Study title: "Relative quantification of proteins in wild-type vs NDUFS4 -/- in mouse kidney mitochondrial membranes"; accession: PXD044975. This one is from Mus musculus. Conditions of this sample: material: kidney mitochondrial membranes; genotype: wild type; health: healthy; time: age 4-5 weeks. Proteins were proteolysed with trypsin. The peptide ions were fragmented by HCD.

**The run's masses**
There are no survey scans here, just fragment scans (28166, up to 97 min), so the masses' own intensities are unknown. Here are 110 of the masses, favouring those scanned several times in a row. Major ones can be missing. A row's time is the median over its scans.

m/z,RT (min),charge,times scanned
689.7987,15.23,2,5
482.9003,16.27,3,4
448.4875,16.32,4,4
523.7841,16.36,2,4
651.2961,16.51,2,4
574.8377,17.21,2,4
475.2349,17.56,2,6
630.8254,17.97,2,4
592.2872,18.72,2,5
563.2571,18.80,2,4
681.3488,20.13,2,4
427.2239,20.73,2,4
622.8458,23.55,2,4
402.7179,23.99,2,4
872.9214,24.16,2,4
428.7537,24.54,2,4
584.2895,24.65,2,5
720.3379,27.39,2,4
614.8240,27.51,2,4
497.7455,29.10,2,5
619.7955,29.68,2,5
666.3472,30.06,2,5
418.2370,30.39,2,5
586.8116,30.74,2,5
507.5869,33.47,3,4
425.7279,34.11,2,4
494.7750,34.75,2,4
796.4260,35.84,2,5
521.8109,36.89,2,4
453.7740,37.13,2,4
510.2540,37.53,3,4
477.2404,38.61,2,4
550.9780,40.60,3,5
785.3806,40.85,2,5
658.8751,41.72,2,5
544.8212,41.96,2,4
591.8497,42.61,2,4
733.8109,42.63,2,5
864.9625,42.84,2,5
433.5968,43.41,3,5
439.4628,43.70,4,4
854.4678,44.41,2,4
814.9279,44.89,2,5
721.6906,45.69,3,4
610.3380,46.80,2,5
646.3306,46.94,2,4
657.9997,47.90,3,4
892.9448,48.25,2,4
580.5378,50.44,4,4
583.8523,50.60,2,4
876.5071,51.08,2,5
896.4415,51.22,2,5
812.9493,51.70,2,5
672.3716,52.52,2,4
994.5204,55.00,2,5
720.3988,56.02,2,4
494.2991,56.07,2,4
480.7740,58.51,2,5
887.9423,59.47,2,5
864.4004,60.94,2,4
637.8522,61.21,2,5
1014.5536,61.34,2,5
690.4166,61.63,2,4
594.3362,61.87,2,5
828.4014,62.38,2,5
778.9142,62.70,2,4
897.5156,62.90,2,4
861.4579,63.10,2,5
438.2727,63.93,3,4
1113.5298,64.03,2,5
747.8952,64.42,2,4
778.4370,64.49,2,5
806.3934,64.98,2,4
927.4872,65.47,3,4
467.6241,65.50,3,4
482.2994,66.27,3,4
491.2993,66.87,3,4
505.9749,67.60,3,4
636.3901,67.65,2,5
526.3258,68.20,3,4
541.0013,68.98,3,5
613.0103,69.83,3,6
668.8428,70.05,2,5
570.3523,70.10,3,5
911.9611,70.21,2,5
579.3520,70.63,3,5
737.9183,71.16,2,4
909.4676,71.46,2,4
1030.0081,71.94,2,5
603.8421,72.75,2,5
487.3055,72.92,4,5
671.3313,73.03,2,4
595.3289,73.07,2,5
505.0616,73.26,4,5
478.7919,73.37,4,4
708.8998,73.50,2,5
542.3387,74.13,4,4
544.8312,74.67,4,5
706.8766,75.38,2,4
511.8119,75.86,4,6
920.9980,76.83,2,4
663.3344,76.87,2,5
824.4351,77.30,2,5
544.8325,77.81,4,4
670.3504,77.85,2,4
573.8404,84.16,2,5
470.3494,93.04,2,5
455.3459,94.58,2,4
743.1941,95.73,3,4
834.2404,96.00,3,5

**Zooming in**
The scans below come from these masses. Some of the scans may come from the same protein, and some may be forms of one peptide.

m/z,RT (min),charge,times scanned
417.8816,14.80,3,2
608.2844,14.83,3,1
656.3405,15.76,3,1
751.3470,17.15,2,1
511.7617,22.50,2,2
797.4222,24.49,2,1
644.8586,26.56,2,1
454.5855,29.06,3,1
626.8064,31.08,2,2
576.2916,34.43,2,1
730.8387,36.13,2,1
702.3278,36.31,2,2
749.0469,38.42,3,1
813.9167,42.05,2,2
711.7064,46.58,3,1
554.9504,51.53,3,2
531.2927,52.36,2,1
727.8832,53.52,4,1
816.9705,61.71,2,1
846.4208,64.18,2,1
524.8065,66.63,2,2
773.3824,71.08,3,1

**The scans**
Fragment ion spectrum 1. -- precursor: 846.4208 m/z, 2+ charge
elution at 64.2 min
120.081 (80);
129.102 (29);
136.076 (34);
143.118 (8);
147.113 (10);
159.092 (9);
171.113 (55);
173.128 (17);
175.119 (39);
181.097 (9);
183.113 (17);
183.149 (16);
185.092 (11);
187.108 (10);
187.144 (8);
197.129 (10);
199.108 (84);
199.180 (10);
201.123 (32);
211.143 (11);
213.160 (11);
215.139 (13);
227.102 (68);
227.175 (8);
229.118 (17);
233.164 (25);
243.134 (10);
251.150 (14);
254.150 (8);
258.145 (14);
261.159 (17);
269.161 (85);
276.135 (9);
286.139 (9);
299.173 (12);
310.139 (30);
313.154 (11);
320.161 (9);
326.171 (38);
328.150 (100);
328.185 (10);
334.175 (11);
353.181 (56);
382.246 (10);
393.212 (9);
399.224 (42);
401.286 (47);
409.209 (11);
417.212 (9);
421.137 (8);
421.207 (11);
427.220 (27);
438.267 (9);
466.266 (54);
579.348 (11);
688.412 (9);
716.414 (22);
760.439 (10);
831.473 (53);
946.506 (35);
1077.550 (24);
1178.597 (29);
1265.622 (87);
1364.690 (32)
Peptide call: TPEVSTMDAMLDLIR, probability 99%
Protein: Excitatory amino acid transporter 3 (Slc1a1, P51906)
Marked peaks:
a2 171.113
y1 175.119
b2-H2O 181.097
internal-VS 187.108
b2 199.108
internal-LI-CO 199.180
internal-EV-CO 201.123
internal-PE 227.102
internal-LI 227.175
internal-EV 229.118
b3-H2O 310.139
internal-PEV 326.171
b3 328.150
a4 399.224
y3 401.286
b4-H2O 409.209
b4 427.220
y6 760.439
y7 831.473
y8 946.506
y9 1077.550
y10 1178.597
y11 1265.622
y12 1364.690

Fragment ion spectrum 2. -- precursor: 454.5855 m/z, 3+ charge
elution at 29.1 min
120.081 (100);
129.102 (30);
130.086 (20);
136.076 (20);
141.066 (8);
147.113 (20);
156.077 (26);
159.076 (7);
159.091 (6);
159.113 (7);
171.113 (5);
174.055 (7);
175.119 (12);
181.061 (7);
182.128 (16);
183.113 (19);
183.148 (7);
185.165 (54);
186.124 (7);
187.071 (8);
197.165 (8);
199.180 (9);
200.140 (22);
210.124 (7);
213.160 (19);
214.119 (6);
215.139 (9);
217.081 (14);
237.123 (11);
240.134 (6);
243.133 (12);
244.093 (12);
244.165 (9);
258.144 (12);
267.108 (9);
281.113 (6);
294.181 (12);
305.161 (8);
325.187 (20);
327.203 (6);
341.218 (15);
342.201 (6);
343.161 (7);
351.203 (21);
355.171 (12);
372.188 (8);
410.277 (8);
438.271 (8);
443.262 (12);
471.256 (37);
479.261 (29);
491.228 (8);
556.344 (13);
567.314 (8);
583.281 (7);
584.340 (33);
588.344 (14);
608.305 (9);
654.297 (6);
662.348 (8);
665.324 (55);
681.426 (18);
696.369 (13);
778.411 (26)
Peptide call: KENVLIGEGAGFK, probability 99%
Protein: Medium-chain specific acyl-CoA dehydrogenase, mitochondrial (Acadm, P45952)
Marked peaks:
immonium F 120.081
y1-H2O 129.102
y1-NH3 130.086
y1 147.113
internal-GE-CO 159.076
internal-IG 171.113
internal-VL-CO 185.165
internal-NV-CO 186.124
internal-GE 187.071
internal-VL 213.160
internal-NV 214.119
y5++ 240.134
internal-EN 244.093
b2 258.144
y2 294.181
internal-NVL 327.203
internal-ENV 343.161
y3 351.203
b3 372.188
a4 443.262
b4 471.256
y5 479.261
a5 556.344
b5-NH3 567.314
b5 584.340
y6 608.305
y7 665.324
y8 778.411

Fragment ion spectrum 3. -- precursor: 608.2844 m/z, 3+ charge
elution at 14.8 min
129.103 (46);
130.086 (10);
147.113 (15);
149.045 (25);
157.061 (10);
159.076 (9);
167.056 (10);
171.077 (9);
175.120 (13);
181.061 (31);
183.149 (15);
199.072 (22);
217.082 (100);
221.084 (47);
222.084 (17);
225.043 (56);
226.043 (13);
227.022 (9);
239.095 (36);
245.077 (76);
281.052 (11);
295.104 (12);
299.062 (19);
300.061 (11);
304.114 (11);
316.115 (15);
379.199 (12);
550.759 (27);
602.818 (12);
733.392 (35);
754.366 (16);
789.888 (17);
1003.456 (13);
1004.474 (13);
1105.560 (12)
Peptide call: DEASTDVDEKPKETMK, probability 90%
Protein: Monocarboxylate transporter 1 (Slc16a1, P53986)
Marked peaks:
y1-H2O 129.103
y1-NH3 130.086
y1 147.113
a2 217.082
b2 245.077
internal-STD 304.114
b3 316.115
y3 379.199
y10++ 602.818
y6 733.392
y13++ 754.366
y14++ 789.888
y9 1105.560

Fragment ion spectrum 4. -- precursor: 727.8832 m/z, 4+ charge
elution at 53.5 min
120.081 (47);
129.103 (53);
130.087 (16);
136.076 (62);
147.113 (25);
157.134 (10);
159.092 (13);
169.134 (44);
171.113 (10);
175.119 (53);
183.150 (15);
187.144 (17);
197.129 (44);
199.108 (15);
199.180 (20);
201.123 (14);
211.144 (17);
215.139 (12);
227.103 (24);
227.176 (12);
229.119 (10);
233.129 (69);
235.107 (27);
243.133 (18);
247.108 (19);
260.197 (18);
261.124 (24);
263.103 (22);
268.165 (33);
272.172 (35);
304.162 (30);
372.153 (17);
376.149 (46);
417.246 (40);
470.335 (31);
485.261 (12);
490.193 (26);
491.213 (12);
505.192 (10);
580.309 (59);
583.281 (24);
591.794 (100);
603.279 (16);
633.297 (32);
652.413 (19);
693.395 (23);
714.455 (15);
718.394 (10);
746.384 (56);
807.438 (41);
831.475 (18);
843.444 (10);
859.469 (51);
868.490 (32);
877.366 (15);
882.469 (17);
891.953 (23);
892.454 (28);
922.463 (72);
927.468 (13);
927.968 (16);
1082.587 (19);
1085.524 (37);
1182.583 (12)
Peptide call: FAREEIIPVAPEYDKSGEYPFPLIK, probability 90%
Protein: Medium-chain specific acyl-CoA dehydrogenase, mitochondrial (Acadm, P45952)
Marked peaks:
immonium F 120.081
y1-H2O 129.103
y1-NH3 130.087
immonium Y 136.076
y1 147.113
y3++ 187.144
y2 260.197
internal-PVA 268.165
y4 470.335
internal-EEII 485.261
internal-PEYD 505.192
b5 633.297
y6 714.455
b6 746.384
a7 831.475
b7 859.469
y15++ 891.953
y15++ iso1 892.454
y16++ 927.468
y16++ iso1 927.968

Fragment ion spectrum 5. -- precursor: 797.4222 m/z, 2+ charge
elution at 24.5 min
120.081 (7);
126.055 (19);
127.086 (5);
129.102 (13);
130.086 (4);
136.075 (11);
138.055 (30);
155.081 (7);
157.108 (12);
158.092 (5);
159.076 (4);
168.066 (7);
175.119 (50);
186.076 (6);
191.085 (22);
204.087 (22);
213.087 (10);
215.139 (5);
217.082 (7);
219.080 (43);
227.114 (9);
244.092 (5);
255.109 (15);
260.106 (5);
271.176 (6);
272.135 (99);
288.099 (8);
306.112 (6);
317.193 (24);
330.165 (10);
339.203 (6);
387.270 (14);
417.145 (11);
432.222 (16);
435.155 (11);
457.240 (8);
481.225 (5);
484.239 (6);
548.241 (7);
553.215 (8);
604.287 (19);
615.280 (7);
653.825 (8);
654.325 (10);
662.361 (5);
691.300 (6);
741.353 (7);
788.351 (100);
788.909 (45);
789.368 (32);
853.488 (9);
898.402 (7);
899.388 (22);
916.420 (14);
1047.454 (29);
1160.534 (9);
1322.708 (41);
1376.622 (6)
Peptide call: RDPSVGEHTVEVLR, probability 90%
Protein: Alpha-methylacyl-CoA racemase (Amacr, O09174)
Marked peaks:
y1-H2O 157.108
y1-NH3 158.092
y1 175.119
b2-NH3 255.109
y2-NH3 271.176
b2 272.135
internal-TVE 330.165
y3 387.270
b9-H2O++ 481.225
b11++ 604.287
b12++ 653.825
b12++ iso1 654.325
b7 741.353
parent-NH3++ 788.909
y7 853.488
y12 1322.708

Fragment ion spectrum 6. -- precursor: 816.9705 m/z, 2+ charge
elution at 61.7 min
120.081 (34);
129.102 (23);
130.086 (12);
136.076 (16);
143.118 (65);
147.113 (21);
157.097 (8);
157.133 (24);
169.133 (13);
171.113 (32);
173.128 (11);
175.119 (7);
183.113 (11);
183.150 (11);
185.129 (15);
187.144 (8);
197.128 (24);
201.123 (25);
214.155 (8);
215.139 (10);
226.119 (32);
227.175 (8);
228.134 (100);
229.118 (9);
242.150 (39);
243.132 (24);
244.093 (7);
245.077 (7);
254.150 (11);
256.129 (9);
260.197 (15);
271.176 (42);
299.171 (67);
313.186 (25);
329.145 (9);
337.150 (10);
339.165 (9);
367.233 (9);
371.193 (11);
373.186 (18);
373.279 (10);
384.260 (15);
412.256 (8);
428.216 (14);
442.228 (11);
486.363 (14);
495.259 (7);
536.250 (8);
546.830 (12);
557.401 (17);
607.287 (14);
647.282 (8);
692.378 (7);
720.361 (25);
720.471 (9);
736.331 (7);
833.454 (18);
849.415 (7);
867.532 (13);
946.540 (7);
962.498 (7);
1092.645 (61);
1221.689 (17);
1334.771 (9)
Peptide call: AVGAIEPQFYALLLK, probability 99%
Protein: Alpha-methylacyl-CoA racemase (Amacr, O09174)
Marked peaks:
immonium F 120.081
y1-H2O 129.102
y1-NH3 130.086
immonium Y 136.076
a2 143.118
y1 147.113
internal-VG 157.097
internal-AI-CO 157.133
b2 171.113
internal-AI 185.129
internal-IE-CO 215.139
internal-PQ 226.119
internal-LL 227.175
b3 228.134
internal-GAI 242.150
internal-IE 243.132
y2 260.197
a4 271.176
b4 299.171
internal-GAIE 371.193
internal-PQF 373.186
y3 373.279
a5 384.260
b5 412.256
y4 486.363
internal-FYAL 495.259
internal-PQFY 536.250
y9++ 546.830
y5 557.401
internal-PQFYA 607.287
y6 720.471
y7 867.532
y9 1092.645
y10 1221.689
y11 1334.771

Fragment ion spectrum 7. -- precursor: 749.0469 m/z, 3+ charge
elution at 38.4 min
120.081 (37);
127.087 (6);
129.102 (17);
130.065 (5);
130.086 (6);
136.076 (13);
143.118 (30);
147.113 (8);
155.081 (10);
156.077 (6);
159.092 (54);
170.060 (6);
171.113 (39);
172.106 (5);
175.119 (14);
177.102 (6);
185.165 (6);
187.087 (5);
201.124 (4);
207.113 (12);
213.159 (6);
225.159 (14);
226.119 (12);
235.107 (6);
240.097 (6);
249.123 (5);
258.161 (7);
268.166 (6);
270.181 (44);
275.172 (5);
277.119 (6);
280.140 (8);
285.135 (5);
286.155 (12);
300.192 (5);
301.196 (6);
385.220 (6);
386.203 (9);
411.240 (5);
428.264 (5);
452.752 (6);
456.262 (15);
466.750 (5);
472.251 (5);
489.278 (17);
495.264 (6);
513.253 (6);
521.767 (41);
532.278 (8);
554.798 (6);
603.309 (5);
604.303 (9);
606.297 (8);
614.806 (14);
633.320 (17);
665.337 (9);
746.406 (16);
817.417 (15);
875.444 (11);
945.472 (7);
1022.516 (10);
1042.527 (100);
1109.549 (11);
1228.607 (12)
Peptide call: AAHKQEPGLGFSFELTEQQK, probability 99%
Protein: Medium-chain specific acyl-CoA dehydrogenase, mitochondrial (Acadm, P45952)
Marked peaks:
immonium F 120.081
y1-H2O 129.102
y1-NH3 130.086
y1 147.113
internal-PGL 268.166
y2 275.172
b3 280.140
y3-H2O 385.220
y3-NH3 386.203
b9++ 466.750
b10++ 495.264
y4 532.278
b12-H2O++ 603.309
y5 633.320
b6 665.337
y6 746.406
y7 875.444
y8 1022.516
y9 1109.549

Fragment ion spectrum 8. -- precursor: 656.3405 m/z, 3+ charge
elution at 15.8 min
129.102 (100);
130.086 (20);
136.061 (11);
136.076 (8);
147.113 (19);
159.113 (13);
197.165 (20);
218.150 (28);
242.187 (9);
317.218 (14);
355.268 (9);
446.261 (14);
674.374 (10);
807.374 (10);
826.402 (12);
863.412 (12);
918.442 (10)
Peptide call: KIIKDGEQHEDLN(+0.98)EVAK, probability 98%
Protein: Apoptosis-inducing factor 1, mitochondrial (Aifm1, Q9Z0X1)
Marked peaks:
y1-H2O 129.102
y1-NH3 130.086
y1 147.113
y3++ 159.113
y2 218.150
b2 242.187
y3 317.218
b3 355.268
y4 446.261
y6 674.374
y15++ 863.412
y8 918.442

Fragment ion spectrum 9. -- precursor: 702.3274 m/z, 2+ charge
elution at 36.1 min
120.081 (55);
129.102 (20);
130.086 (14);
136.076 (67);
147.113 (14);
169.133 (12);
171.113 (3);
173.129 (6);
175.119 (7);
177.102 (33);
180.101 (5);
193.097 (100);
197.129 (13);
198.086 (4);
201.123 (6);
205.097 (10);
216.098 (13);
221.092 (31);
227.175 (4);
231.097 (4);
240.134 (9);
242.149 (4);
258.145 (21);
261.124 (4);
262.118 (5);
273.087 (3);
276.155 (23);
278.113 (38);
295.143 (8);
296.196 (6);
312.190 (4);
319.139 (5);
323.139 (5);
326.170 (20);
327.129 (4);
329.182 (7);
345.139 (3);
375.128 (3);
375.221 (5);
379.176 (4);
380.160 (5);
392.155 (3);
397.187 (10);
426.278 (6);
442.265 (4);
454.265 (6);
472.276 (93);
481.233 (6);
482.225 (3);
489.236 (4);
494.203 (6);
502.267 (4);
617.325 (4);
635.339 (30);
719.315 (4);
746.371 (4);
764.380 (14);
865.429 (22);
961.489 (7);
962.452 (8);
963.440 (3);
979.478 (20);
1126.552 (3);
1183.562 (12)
Peptide call: GYGFNTEYPVEK, probability 99%
Protein: Medium-chain specific acyl-CoA dehydrogenase, mitochondrial (Acadm, P45952)
Marked peaks:
immonium F 120.081
y1-H2O 129.102
y1-NH3 130.086
immonium Y 136.076
y1 147.113
internal-PV-CO 169.133
internal-GF-CO 177.102
a2 193.097
internal-PV 197.129
internal-NT-H2O 198.086
internal-GF 205.097
internal-NT 216.098
b2 221.092
internal-TE 231.097
y2-H2O 258.145
internal-YP 261.124
internal-FN 262.118
y2 276.155
b3 278.113
internal-GFN 319.139
internal-PVE 326.170
internal-NTE-H2O 327.129
internal-NTE 345.139
y3 375.221
y4-H2O 454.265
y4 472.276
y8-H2O++ 481.233
internal-EYPV 489.236
y5-H2O 617.325
y5 635.339
y6-H2O 746.371
y6 764.380
y7 865.429
y8-NH3 962.452
y8 979.478
y10 1183.562

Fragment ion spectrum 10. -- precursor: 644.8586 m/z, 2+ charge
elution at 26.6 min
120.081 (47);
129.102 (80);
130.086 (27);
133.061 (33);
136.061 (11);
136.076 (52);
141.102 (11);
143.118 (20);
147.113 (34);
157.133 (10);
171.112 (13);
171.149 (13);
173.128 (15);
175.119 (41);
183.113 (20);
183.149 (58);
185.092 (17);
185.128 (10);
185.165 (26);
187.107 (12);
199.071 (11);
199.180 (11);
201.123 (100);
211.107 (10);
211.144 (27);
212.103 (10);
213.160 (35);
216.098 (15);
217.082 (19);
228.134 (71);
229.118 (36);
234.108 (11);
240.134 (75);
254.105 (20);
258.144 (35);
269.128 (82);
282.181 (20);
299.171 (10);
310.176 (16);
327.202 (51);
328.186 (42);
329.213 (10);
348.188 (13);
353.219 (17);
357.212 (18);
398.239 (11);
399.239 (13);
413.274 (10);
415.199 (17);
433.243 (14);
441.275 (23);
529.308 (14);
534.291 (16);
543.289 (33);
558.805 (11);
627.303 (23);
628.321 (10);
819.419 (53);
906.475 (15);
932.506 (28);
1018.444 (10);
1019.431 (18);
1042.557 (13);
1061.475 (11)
Peptide call: GTVVLGSEAGTAVK, probability 80% or something else, probability 20%
Protein: Cadherin-related family member 5 (Cdhr5, Q8VHF2), if the peptide is right
Marked peaks:
y1-H2O 129.102
y1-NH3 130.086
y1 147.113
b3-H2O 240.134
b3 258.144
b4 357.212
y9 819.419
y10 932.506

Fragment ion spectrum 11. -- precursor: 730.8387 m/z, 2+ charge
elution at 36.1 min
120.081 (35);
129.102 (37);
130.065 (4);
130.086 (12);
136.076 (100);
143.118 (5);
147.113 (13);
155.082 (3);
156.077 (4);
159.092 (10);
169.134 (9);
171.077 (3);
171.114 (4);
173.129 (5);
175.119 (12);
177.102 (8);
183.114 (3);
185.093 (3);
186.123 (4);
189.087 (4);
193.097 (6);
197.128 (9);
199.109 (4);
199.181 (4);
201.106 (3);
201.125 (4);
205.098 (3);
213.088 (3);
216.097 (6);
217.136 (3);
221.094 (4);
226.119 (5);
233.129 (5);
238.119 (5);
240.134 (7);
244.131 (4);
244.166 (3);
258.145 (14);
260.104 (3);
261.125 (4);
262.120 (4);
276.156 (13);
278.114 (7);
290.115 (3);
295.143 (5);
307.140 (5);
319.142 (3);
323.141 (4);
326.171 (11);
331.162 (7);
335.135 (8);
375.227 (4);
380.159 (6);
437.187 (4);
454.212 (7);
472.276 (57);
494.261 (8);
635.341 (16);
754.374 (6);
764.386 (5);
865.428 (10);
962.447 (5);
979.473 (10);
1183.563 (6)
Compared with scan 9, this peptide measures about 57.02 Da heavier. Shared peaks include that scan's y2, y3, y4, y5, y6, y7, y8 and y10. Moved by the same mass: scan 9's b2 to 278.114 (b3 here), b3 to 335.135 (b4 here).
Peptide call: GGYGFNTEYPVEK, probability 99%
Protein: Medium-chain specific acyl-CoA dehydrogenase, mitochondrial (Acadm, P45952)
Marked peaks:
immonium F 120.081
y1-H2O 129.102
y1-NH3 130.086
immonium Y 136.076
y1 147.113
internal-PV-CO 169.134
internal-GF-CO 177.102
internal-GY-CO 193.097
internal-PV 197.128
internal-GF 205.098
internal-NT 216.097
internal-GY 221.094
internal-YP-CO 233.129
y2-H2O 258.145
b3-H2O 260.104
internal-YP 261.125
internal-FN 262.120
y2 276.156
b3 278.114
a4 307.140
internal-GFN 319.142
internal-PVE 326.171
b4 335.135
y3 375.227
y4 472.276
y5 635.341
y6 764.386
y7 865.428
y8-NH3 962.447
y8 979.473
y10 1183.563

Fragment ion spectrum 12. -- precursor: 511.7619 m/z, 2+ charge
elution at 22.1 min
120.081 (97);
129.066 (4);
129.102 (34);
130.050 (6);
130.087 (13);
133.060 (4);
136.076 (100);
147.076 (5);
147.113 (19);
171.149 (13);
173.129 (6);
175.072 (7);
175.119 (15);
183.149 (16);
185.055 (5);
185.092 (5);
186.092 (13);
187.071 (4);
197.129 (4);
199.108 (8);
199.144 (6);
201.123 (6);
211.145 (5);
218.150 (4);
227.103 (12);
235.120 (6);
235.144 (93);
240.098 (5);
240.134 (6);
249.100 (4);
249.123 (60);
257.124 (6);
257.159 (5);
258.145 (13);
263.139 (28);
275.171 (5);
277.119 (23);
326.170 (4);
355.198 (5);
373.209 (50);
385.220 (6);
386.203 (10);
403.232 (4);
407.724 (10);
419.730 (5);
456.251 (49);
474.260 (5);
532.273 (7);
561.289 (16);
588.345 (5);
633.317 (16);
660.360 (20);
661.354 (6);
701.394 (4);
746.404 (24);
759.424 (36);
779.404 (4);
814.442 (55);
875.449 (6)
Compared with scan 7, this peptide measures about 1222.61 Da lighter. Shared peaks include scan 7's y1, y2, y4, y5, y6 and y7.
Peptide call: FELTEQQK, probability 99%
Protein: Medium-chain specific acyl-CoA dehydrogenase, mitochondrial (Acadm, P45952)
Marked peaks:
immonium F 120.081
y1-H2O 129.102
y1-NH3 130.087
y1 147.113
a2 249.123
y2-H2O 257.159
y2-NH3 258.145
y2 275.171
b2 277.119
y3-H2O 385.220
y3-NH3 386.203
y3 403.232
y4 532.273
y5 633.317
y6 746.404
y7 875.449

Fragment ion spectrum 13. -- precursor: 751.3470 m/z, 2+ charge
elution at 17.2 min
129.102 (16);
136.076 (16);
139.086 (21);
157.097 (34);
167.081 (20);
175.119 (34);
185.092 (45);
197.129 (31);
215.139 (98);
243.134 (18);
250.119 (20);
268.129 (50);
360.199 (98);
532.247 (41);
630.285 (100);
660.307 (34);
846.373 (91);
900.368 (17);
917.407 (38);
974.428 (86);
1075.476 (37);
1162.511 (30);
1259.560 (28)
Peptide call: ELPSTGAGEQGDGQR, probability 99%
Protein: a variant or close relative of Cadherin-related family member 5 (Cdhr5, Q8VHF2)
Marked peaks:
internal-PS-CO 157.097
internal-PS-H2O 167.081
y1 175.119
internal-PS 185.092
a2 215.139
b2 243.134
y3 360.199
y5 532.247
y13++ 630.285
y6 660.307
y8 846.373
y9 917.407
y10 974.428
y11 1075.476
y12 1162.511
y13 1259.560

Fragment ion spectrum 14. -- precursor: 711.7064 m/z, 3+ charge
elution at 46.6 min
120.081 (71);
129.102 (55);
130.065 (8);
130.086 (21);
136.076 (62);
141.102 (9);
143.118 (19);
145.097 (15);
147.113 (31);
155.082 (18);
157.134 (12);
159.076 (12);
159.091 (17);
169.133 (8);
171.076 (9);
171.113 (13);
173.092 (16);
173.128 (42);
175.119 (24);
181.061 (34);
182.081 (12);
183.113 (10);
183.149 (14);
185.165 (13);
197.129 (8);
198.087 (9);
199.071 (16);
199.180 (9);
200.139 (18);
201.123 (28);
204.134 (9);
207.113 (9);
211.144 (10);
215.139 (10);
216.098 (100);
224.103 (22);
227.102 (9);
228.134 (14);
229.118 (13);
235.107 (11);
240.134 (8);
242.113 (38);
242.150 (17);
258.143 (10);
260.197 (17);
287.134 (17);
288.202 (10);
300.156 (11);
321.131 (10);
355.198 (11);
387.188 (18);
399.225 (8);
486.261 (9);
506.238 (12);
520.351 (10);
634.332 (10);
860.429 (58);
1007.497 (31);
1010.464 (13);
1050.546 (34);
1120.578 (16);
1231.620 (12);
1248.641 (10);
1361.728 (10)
Peptide call: SQASGIEVIQLFPEKGNMGK, probability 99%
Protein: Apoptosis-inducing factor 1, mitochondrial (Aifm1, Q9Z0X1)
Marked peaks:
immonium F 120.081
y1-H2O 129.102
y1-NH3 130.086
y1 147.113
b2-H2O 198.087
b2-NH3 199.071
y2 204.134
b2 216.098
internal-SGI-H2O 240.134
internal-SGI 258.143
b3 287.134
internal-GIE 300.156
internal-PEK 355.198
internal-SGIE 387.188
internal-GIEV 399.225
y5 506.238
y6 634.332
y8 860.429
y9 1007.497
y10 1120.578
y11-NH3 1231.620
y11 1248.641
y12 1361.728

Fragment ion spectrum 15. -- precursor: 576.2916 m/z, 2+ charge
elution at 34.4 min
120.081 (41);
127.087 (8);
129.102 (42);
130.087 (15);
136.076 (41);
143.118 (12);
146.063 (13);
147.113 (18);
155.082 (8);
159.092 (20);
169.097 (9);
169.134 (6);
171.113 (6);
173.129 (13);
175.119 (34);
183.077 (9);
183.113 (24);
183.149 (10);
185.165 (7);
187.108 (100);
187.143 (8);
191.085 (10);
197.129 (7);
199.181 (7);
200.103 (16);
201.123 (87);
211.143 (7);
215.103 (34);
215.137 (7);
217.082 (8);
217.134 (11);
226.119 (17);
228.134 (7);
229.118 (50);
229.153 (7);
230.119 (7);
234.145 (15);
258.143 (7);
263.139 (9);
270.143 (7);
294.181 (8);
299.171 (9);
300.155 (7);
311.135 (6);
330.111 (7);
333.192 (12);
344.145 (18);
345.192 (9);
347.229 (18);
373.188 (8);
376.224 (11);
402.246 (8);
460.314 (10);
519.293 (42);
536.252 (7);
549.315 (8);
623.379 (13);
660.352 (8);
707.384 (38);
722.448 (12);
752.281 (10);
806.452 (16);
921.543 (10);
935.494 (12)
Peptide call: MSETALPGAFK, probability 65% or something else, probability 35%
Protein: Myosin-9 (Myh9, Q8VDD5), if the peptide is right
Marked peaks:
immonium F 120.081
y1-H2O 129.102
y1-NH3 130.087
y1 147.113
a2 191.085
y2 294.181
b3-H2O 330.111
y5 519.293

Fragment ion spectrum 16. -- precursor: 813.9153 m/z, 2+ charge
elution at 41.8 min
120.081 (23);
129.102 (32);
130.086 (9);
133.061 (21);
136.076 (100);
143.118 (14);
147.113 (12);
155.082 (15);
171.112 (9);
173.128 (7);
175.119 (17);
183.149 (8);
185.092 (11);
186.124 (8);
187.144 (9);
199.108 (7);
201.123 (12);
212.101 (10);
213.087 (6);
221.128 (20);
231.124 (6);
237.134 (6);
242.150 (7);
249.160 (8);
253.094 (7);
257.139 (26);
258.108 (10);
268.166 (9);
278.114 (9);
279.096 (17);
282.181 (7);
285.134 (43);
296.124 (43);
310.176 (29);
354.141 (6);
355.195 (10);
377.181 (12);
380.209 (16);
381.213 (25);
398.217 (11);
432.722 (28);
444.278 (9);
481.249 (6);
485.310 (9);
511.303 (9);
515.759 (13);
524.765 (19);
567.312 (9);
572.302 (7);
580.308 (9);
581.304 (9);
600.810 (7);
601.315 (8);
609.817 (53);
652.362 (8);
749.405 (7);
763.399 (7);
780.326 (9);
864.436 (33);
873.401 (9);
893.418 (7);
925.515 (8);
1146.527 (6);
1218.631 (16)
Peptide call: HFILTHDPSLGIYN, probability 99%
Protein: D-amino-acid oxidase (Dao, P18894)
Marked peaks:
immonium F 120.081
y1 133.061
immonium Y 136.076
internal-LG-CO 143.118
internal-LG 171.112
internal-SL-CO 173.128
internal-PS 185.092
internal-SL 201.123
internal-DP 213.087
internal-HD 253.094
a2 257.139
y2-H2O 278.114
y2-NH3 279.096
b2 285.134
y2 296.124
internal-THD 354.141
internal-PSLG 355.195
b3-H2O 380.209
b3 398.217
b7++ 432.722
b8++ 481.249
b4 511.303
b9-H2O++ 515.759
b9++ 524.765
b10-H2O++ 572.302
b10++ 581.304
b11-H2O++ 600.810
b11-H2O++ iso1 601.315
b11++ 609.817
b6 749.405
y7 763.399
b7 864.436
b11 1218.631

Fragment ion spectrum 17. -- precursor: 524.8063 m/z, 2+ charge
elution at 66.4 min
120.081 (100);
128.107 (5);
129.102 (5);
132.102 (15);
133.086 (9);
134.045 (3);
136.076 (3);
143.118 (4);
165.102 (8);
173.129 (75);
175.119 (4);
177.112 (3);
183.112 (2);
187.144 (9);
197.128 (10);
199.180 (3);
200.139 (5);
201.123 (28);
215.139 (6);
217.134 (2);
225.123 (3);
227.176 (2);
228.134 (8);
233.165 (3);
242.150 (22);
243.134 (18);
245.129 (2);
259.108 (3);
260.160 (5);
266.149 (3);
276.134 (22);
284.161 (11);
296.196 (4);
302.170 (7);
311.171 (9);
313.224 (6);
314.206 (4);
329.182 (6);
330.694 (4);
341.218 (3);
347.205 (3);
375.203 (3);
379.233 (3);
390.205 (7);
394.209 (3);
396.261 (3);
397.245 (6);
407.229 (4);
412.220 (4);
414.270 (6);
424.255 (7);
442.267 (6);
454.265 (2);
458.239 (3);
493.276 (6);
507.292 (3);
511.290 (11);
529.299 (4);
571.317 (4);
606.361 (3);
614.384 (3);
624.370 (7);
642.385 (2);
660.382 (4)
Peptide call: TVTLGGIFQL, probability 99%
Protein: D-amino-acid oxidase (Dao, P18894)
Marked peaks:
immonium F 120.081
y1 132.102
a2 173.129
b2-H2O 183.112
internal-TL-CO 187.144
internal-TL-H2O 197.128
b2 201.123
internal-TL 215.139
internal-LGG 228.134
y2-H2O 242.150
y2-NH3 243.134
y2 260.160
internal-FQ 276.134
b3-H2O 284.161
internal-VTL-H2O 296.196
b3 302.170
internal-VTL 314.206
internal-TLGG 329.182
internal-LGGI 341.218
internal-GGIF 375.203
y3-NH3 390.205
b4-H2O 397.245
y3 407.229
b5-H2O 454.265
b6-H2O 511.290
b6 529.299
a7 614.384
b7-H2O 624.370
b7 642.385

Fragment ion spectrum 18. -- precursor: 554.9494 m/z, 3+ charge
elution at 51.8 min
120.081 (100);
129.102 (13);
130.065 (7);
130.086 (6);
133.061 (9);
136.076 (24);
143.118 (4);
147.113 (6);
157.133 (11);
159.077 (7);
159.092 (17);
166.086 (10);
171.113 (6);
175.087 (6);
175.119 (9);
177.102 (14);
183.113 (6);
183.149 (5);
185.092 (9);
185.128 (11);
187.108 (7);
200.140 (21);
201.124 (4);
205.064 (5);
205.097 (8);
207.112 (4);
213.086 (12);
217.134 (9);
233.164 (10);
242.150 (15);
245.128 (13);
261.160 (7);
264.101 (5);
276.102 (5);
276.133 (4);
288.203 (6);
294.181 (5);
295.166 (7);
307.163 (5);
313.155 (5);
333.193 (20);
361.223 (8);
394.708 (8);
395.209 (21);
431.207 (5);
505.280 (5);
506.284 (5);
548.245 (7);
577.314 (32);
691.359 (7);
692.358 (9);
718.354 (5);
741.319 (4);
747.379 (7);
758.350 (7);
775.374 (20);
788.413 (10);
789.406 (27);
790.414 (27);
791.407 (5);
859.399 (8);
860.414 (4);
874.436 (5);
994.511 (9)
Peptide call: NLFRDEVPDPFWK, probability 99%
Protein: D-amino-acid oxidase (Dao, P18894)
Marked peaks:
immonium F 120.081
y1-H2O 129.102
y1-NH3 130.086
y1 147.113
immonium W 159.092
a2 200.140
y2 333.193
internal-PFW 431.207
internal-FRDE 548.245
y4 577.314
y11++ 718.354
a6 747.379
b6-NH3 758.350
b6 775.374
b7 874.436

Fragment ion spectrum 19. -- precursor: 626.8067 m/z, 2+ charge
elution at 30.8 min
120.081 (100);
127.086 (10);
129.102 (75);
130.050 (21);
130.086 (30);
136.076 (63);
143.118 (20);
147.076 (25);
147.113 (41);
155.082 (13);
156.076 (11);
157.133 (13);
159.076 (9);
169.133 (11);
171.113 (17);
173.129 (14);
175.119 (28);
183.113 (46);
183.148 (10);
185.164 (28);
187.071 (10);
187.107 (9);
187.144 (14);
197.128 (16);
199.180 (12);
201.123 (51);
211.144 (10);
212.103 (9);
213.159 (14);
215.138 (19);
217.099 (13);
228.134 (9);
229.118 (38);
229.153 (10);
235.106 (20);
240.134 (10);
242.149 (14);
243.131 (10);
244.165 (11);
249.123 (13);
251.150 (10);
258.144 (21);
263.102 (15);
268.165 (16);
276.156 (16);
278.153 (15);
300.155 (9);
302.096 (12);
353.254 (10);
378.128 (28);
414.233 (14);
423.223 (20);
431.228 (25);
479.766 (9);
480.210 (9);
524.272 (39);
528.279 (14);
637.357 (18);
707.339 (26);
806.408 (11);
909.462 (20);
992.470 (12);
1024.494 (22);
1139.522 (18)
Peptide call: LN(+0.98)DGSQITFEK, probability 99%
Protein: Apoptosis-inducing factor 1, mitochondrial (Aifm1, Q9Z0X1)
Marked peaks:
immonium F 120.081
y1-H2O 129.102
y1-NH3 130.086
y1 147.113
a2 201.123
b2 229.118
y2-H2O 258.144
y2 276.156
y3 423.223
y4 524.272
y5 637.357
y8 909.462
y9 1024.494
y10 1139.522

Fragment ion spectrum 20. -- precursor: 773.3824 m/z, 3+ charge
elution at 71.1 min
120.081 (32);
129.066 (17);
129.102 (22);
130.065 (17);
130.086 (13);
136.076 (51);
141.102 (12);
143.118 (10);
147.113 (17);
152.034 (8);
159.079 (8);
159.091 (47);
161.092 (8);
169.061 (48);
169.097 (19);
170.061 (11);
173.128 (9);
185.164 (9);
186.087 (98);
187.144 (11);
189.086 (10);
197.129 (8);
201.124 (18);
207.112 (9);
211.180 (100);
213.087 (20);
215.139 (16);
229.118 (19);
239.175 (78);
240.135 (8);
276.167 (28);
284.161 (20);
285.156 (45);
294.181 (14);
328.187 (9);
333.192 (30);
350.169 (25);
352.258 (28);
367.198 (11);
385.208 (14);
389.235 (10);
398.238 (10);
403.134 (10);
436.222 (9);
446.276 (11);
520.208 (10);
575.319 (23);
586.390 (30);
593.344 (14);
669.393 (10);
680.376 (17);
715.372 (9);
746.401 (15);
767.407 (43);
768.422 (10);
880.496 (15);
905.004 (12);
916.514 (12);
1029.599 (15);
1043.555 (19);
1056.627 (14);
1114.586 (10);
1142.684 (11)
Peptide call: GQVIDSSMVEGTAYLSSFLWK, probability 99%
Protein: Alpha-methylacyl-CoA racemase (Amacr, O09174)
Marked peaks:
immonium F 120.081
y1-H2O 129.102
y1-NH3 130.086
immonium Y 136.076
y1 147.113
immonium W 159.091
b2-NH3 169.061
b2 186.087
b3 285.156
internal-VID 328.187
y2 333.192
b4 398.238
y3 446.276
y4 593.344
y5 680.376
y6 767.407
y7 880.496
y8 1043.555
y9 1114.586
Looks chimeric with: TSLTLLDLIWLEK [z=2] - b2 189.086, y4 575.319, y7 916.514, y8 1029.599, y9 1142.684

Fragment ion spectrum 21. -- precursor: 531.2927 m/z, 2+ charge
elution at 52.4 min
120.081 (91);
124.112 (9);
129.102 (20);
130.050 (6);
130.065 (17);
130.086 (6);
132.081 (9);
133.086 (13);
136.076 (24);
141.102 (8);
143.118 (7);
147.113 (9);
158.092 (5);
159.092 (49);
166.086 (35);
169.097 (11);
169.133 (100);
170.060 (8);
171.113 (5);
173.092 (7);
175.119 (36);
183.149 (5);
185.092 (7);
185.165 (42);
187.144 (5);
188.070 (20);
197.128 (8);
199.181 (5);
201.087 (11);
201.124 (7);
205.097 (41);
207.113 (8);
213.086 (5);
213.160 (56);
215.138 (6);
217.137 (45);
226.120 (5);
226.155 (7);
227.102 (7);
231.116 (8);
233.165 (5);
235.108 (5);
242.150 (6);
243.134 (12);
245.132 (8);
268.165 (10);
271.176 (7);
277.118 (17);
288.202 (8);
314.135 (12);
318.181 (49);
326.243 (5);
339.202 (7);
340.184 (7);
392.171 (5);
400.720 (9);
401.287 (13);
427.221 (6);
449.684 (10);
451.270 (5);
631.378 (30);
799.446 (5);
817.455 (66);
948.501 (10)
Peptide call: no reliable match

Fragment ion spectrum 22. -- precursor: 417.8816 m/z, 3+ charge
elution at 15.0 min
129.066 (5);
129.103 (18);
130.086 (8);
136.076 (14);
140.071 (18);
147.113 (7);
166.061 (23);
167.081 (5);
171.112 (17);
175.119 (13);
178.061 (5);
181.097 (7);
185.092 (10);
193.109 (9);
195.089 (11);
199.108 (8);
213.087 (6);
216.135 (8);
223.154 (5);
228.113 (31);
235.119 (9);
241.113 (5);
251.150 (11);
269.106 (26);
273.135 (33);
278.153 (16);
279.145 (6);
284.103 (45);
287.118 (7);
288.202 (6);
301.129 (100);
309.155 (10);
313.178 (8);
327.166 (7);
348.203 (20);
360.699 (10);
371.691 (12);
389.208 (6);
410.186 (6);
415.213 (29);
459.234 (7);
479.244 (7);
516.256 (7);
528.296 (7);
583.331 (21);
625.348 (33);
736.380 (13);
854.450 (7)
Peptide call: YHPTQPLHMK, probability 99%
Protein: D-amino-acid oxidase (Dao, P18894)
Marked peaks:
y1-H2O 129.103
y1-NH3 130.086
immonium Y 136.076
y1 147.113
b4-H2O++ 241.113
a2 273.135
y2 278.153
b2 301.129
internal-PTQ-H2O 309.155
y5++ 313.178
internal-PTQ 327.166
internal-PLH 348.203
y3 415.213
internal-PLHM 479.244
y4 528.296
y5 625.348
y6-NH3 736.380
y7 854.450

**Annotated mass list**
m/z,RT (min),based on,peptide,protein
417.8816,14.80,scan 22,YHPTQPLHMK,Dao
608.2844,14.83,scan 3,DEASTDVDEKPKETMK,Slc16a1
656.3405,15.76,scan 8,KIIKDGEQHEDLN(+0.98)EVAK,Aifm1
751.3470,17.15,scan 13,ELPSTGAGEQGDGQR,a variant or close relative of Cdhr5
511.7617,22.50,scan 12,FELTEQQK,Acadm
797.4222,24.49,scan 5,RDPSVGEHTVEVLR,Amacr
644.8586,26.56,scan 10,GTVVLGSEAGTAVK (uncertain),"Cdhr5, if the peptide is right"
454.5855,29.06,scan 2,KENVLIGEGAGFK,Acadm
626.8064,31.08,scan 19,LN(+0.98)DGSQITFEK,Aifm1
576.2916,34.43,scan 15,MSETALPGAFK (uncertain),"Myh9, if the peptide is right"
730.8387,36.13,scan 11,GGYGFNTEYPVEK,Acadm
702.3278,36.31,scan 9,GYGFNTEYPVEK,Acadm
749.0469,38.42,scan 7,AAHKQEPGLGFSFELTEQQK,Acadm
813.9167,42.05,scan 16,HFILTHDPSLGIYN,Dao
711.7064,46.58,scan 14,SQASGIEVIQLFPEKGNMGK,Aifm1
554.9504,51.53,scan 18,NLFRDEVPDPFWK,Dao
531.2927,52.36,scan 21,unassigned,-
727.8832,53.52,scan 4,FAREEIIPVAPEYDKSGEYPFPLIK,Acadm
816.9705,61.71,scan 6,AVGAIEPQFYALLLK,Amacr
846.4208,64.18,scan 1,TPEVSTMDAMLDLIR,Slc1a1
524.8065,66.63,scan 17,TVTLGGIFQL,Dao
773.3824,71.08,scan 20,GQVIDSSMVEGTAYLSSFLWK,Amacr

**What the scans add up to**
- Scans 2, 4, 7, 9, 11 and 12: 6 peptides of Medium-chain specific acyl-CoA dehydrogenase, mitochondrial (Acadm, P45952). These scans cover residues 27-46, 55-79, 259-271 and 377-389 of its 421 residues.
- Scans 5, 6 and 20: 3 peptides of Alpha-methylacyl-CoA racemase (Amacr, O09174). These scans cover residues 176-196, 231-245 and 341-354 of its 381 residues.
- Scans 8, 14 and 19: 3 peptides of Apoptosis-inducing factor 1, mitochondrial (Aifm1, Q9Z0X1). These scans cover residues 244-254, 322-341 and 589-605 of its 612 residues.
- Scans 16, 17, 18 and 22: 4 peptides of D-amino-acid oxidase (Dao, P18894). These scans cover residues 23-32, 95-107, 210-223 and 233-242 of its 345 residues.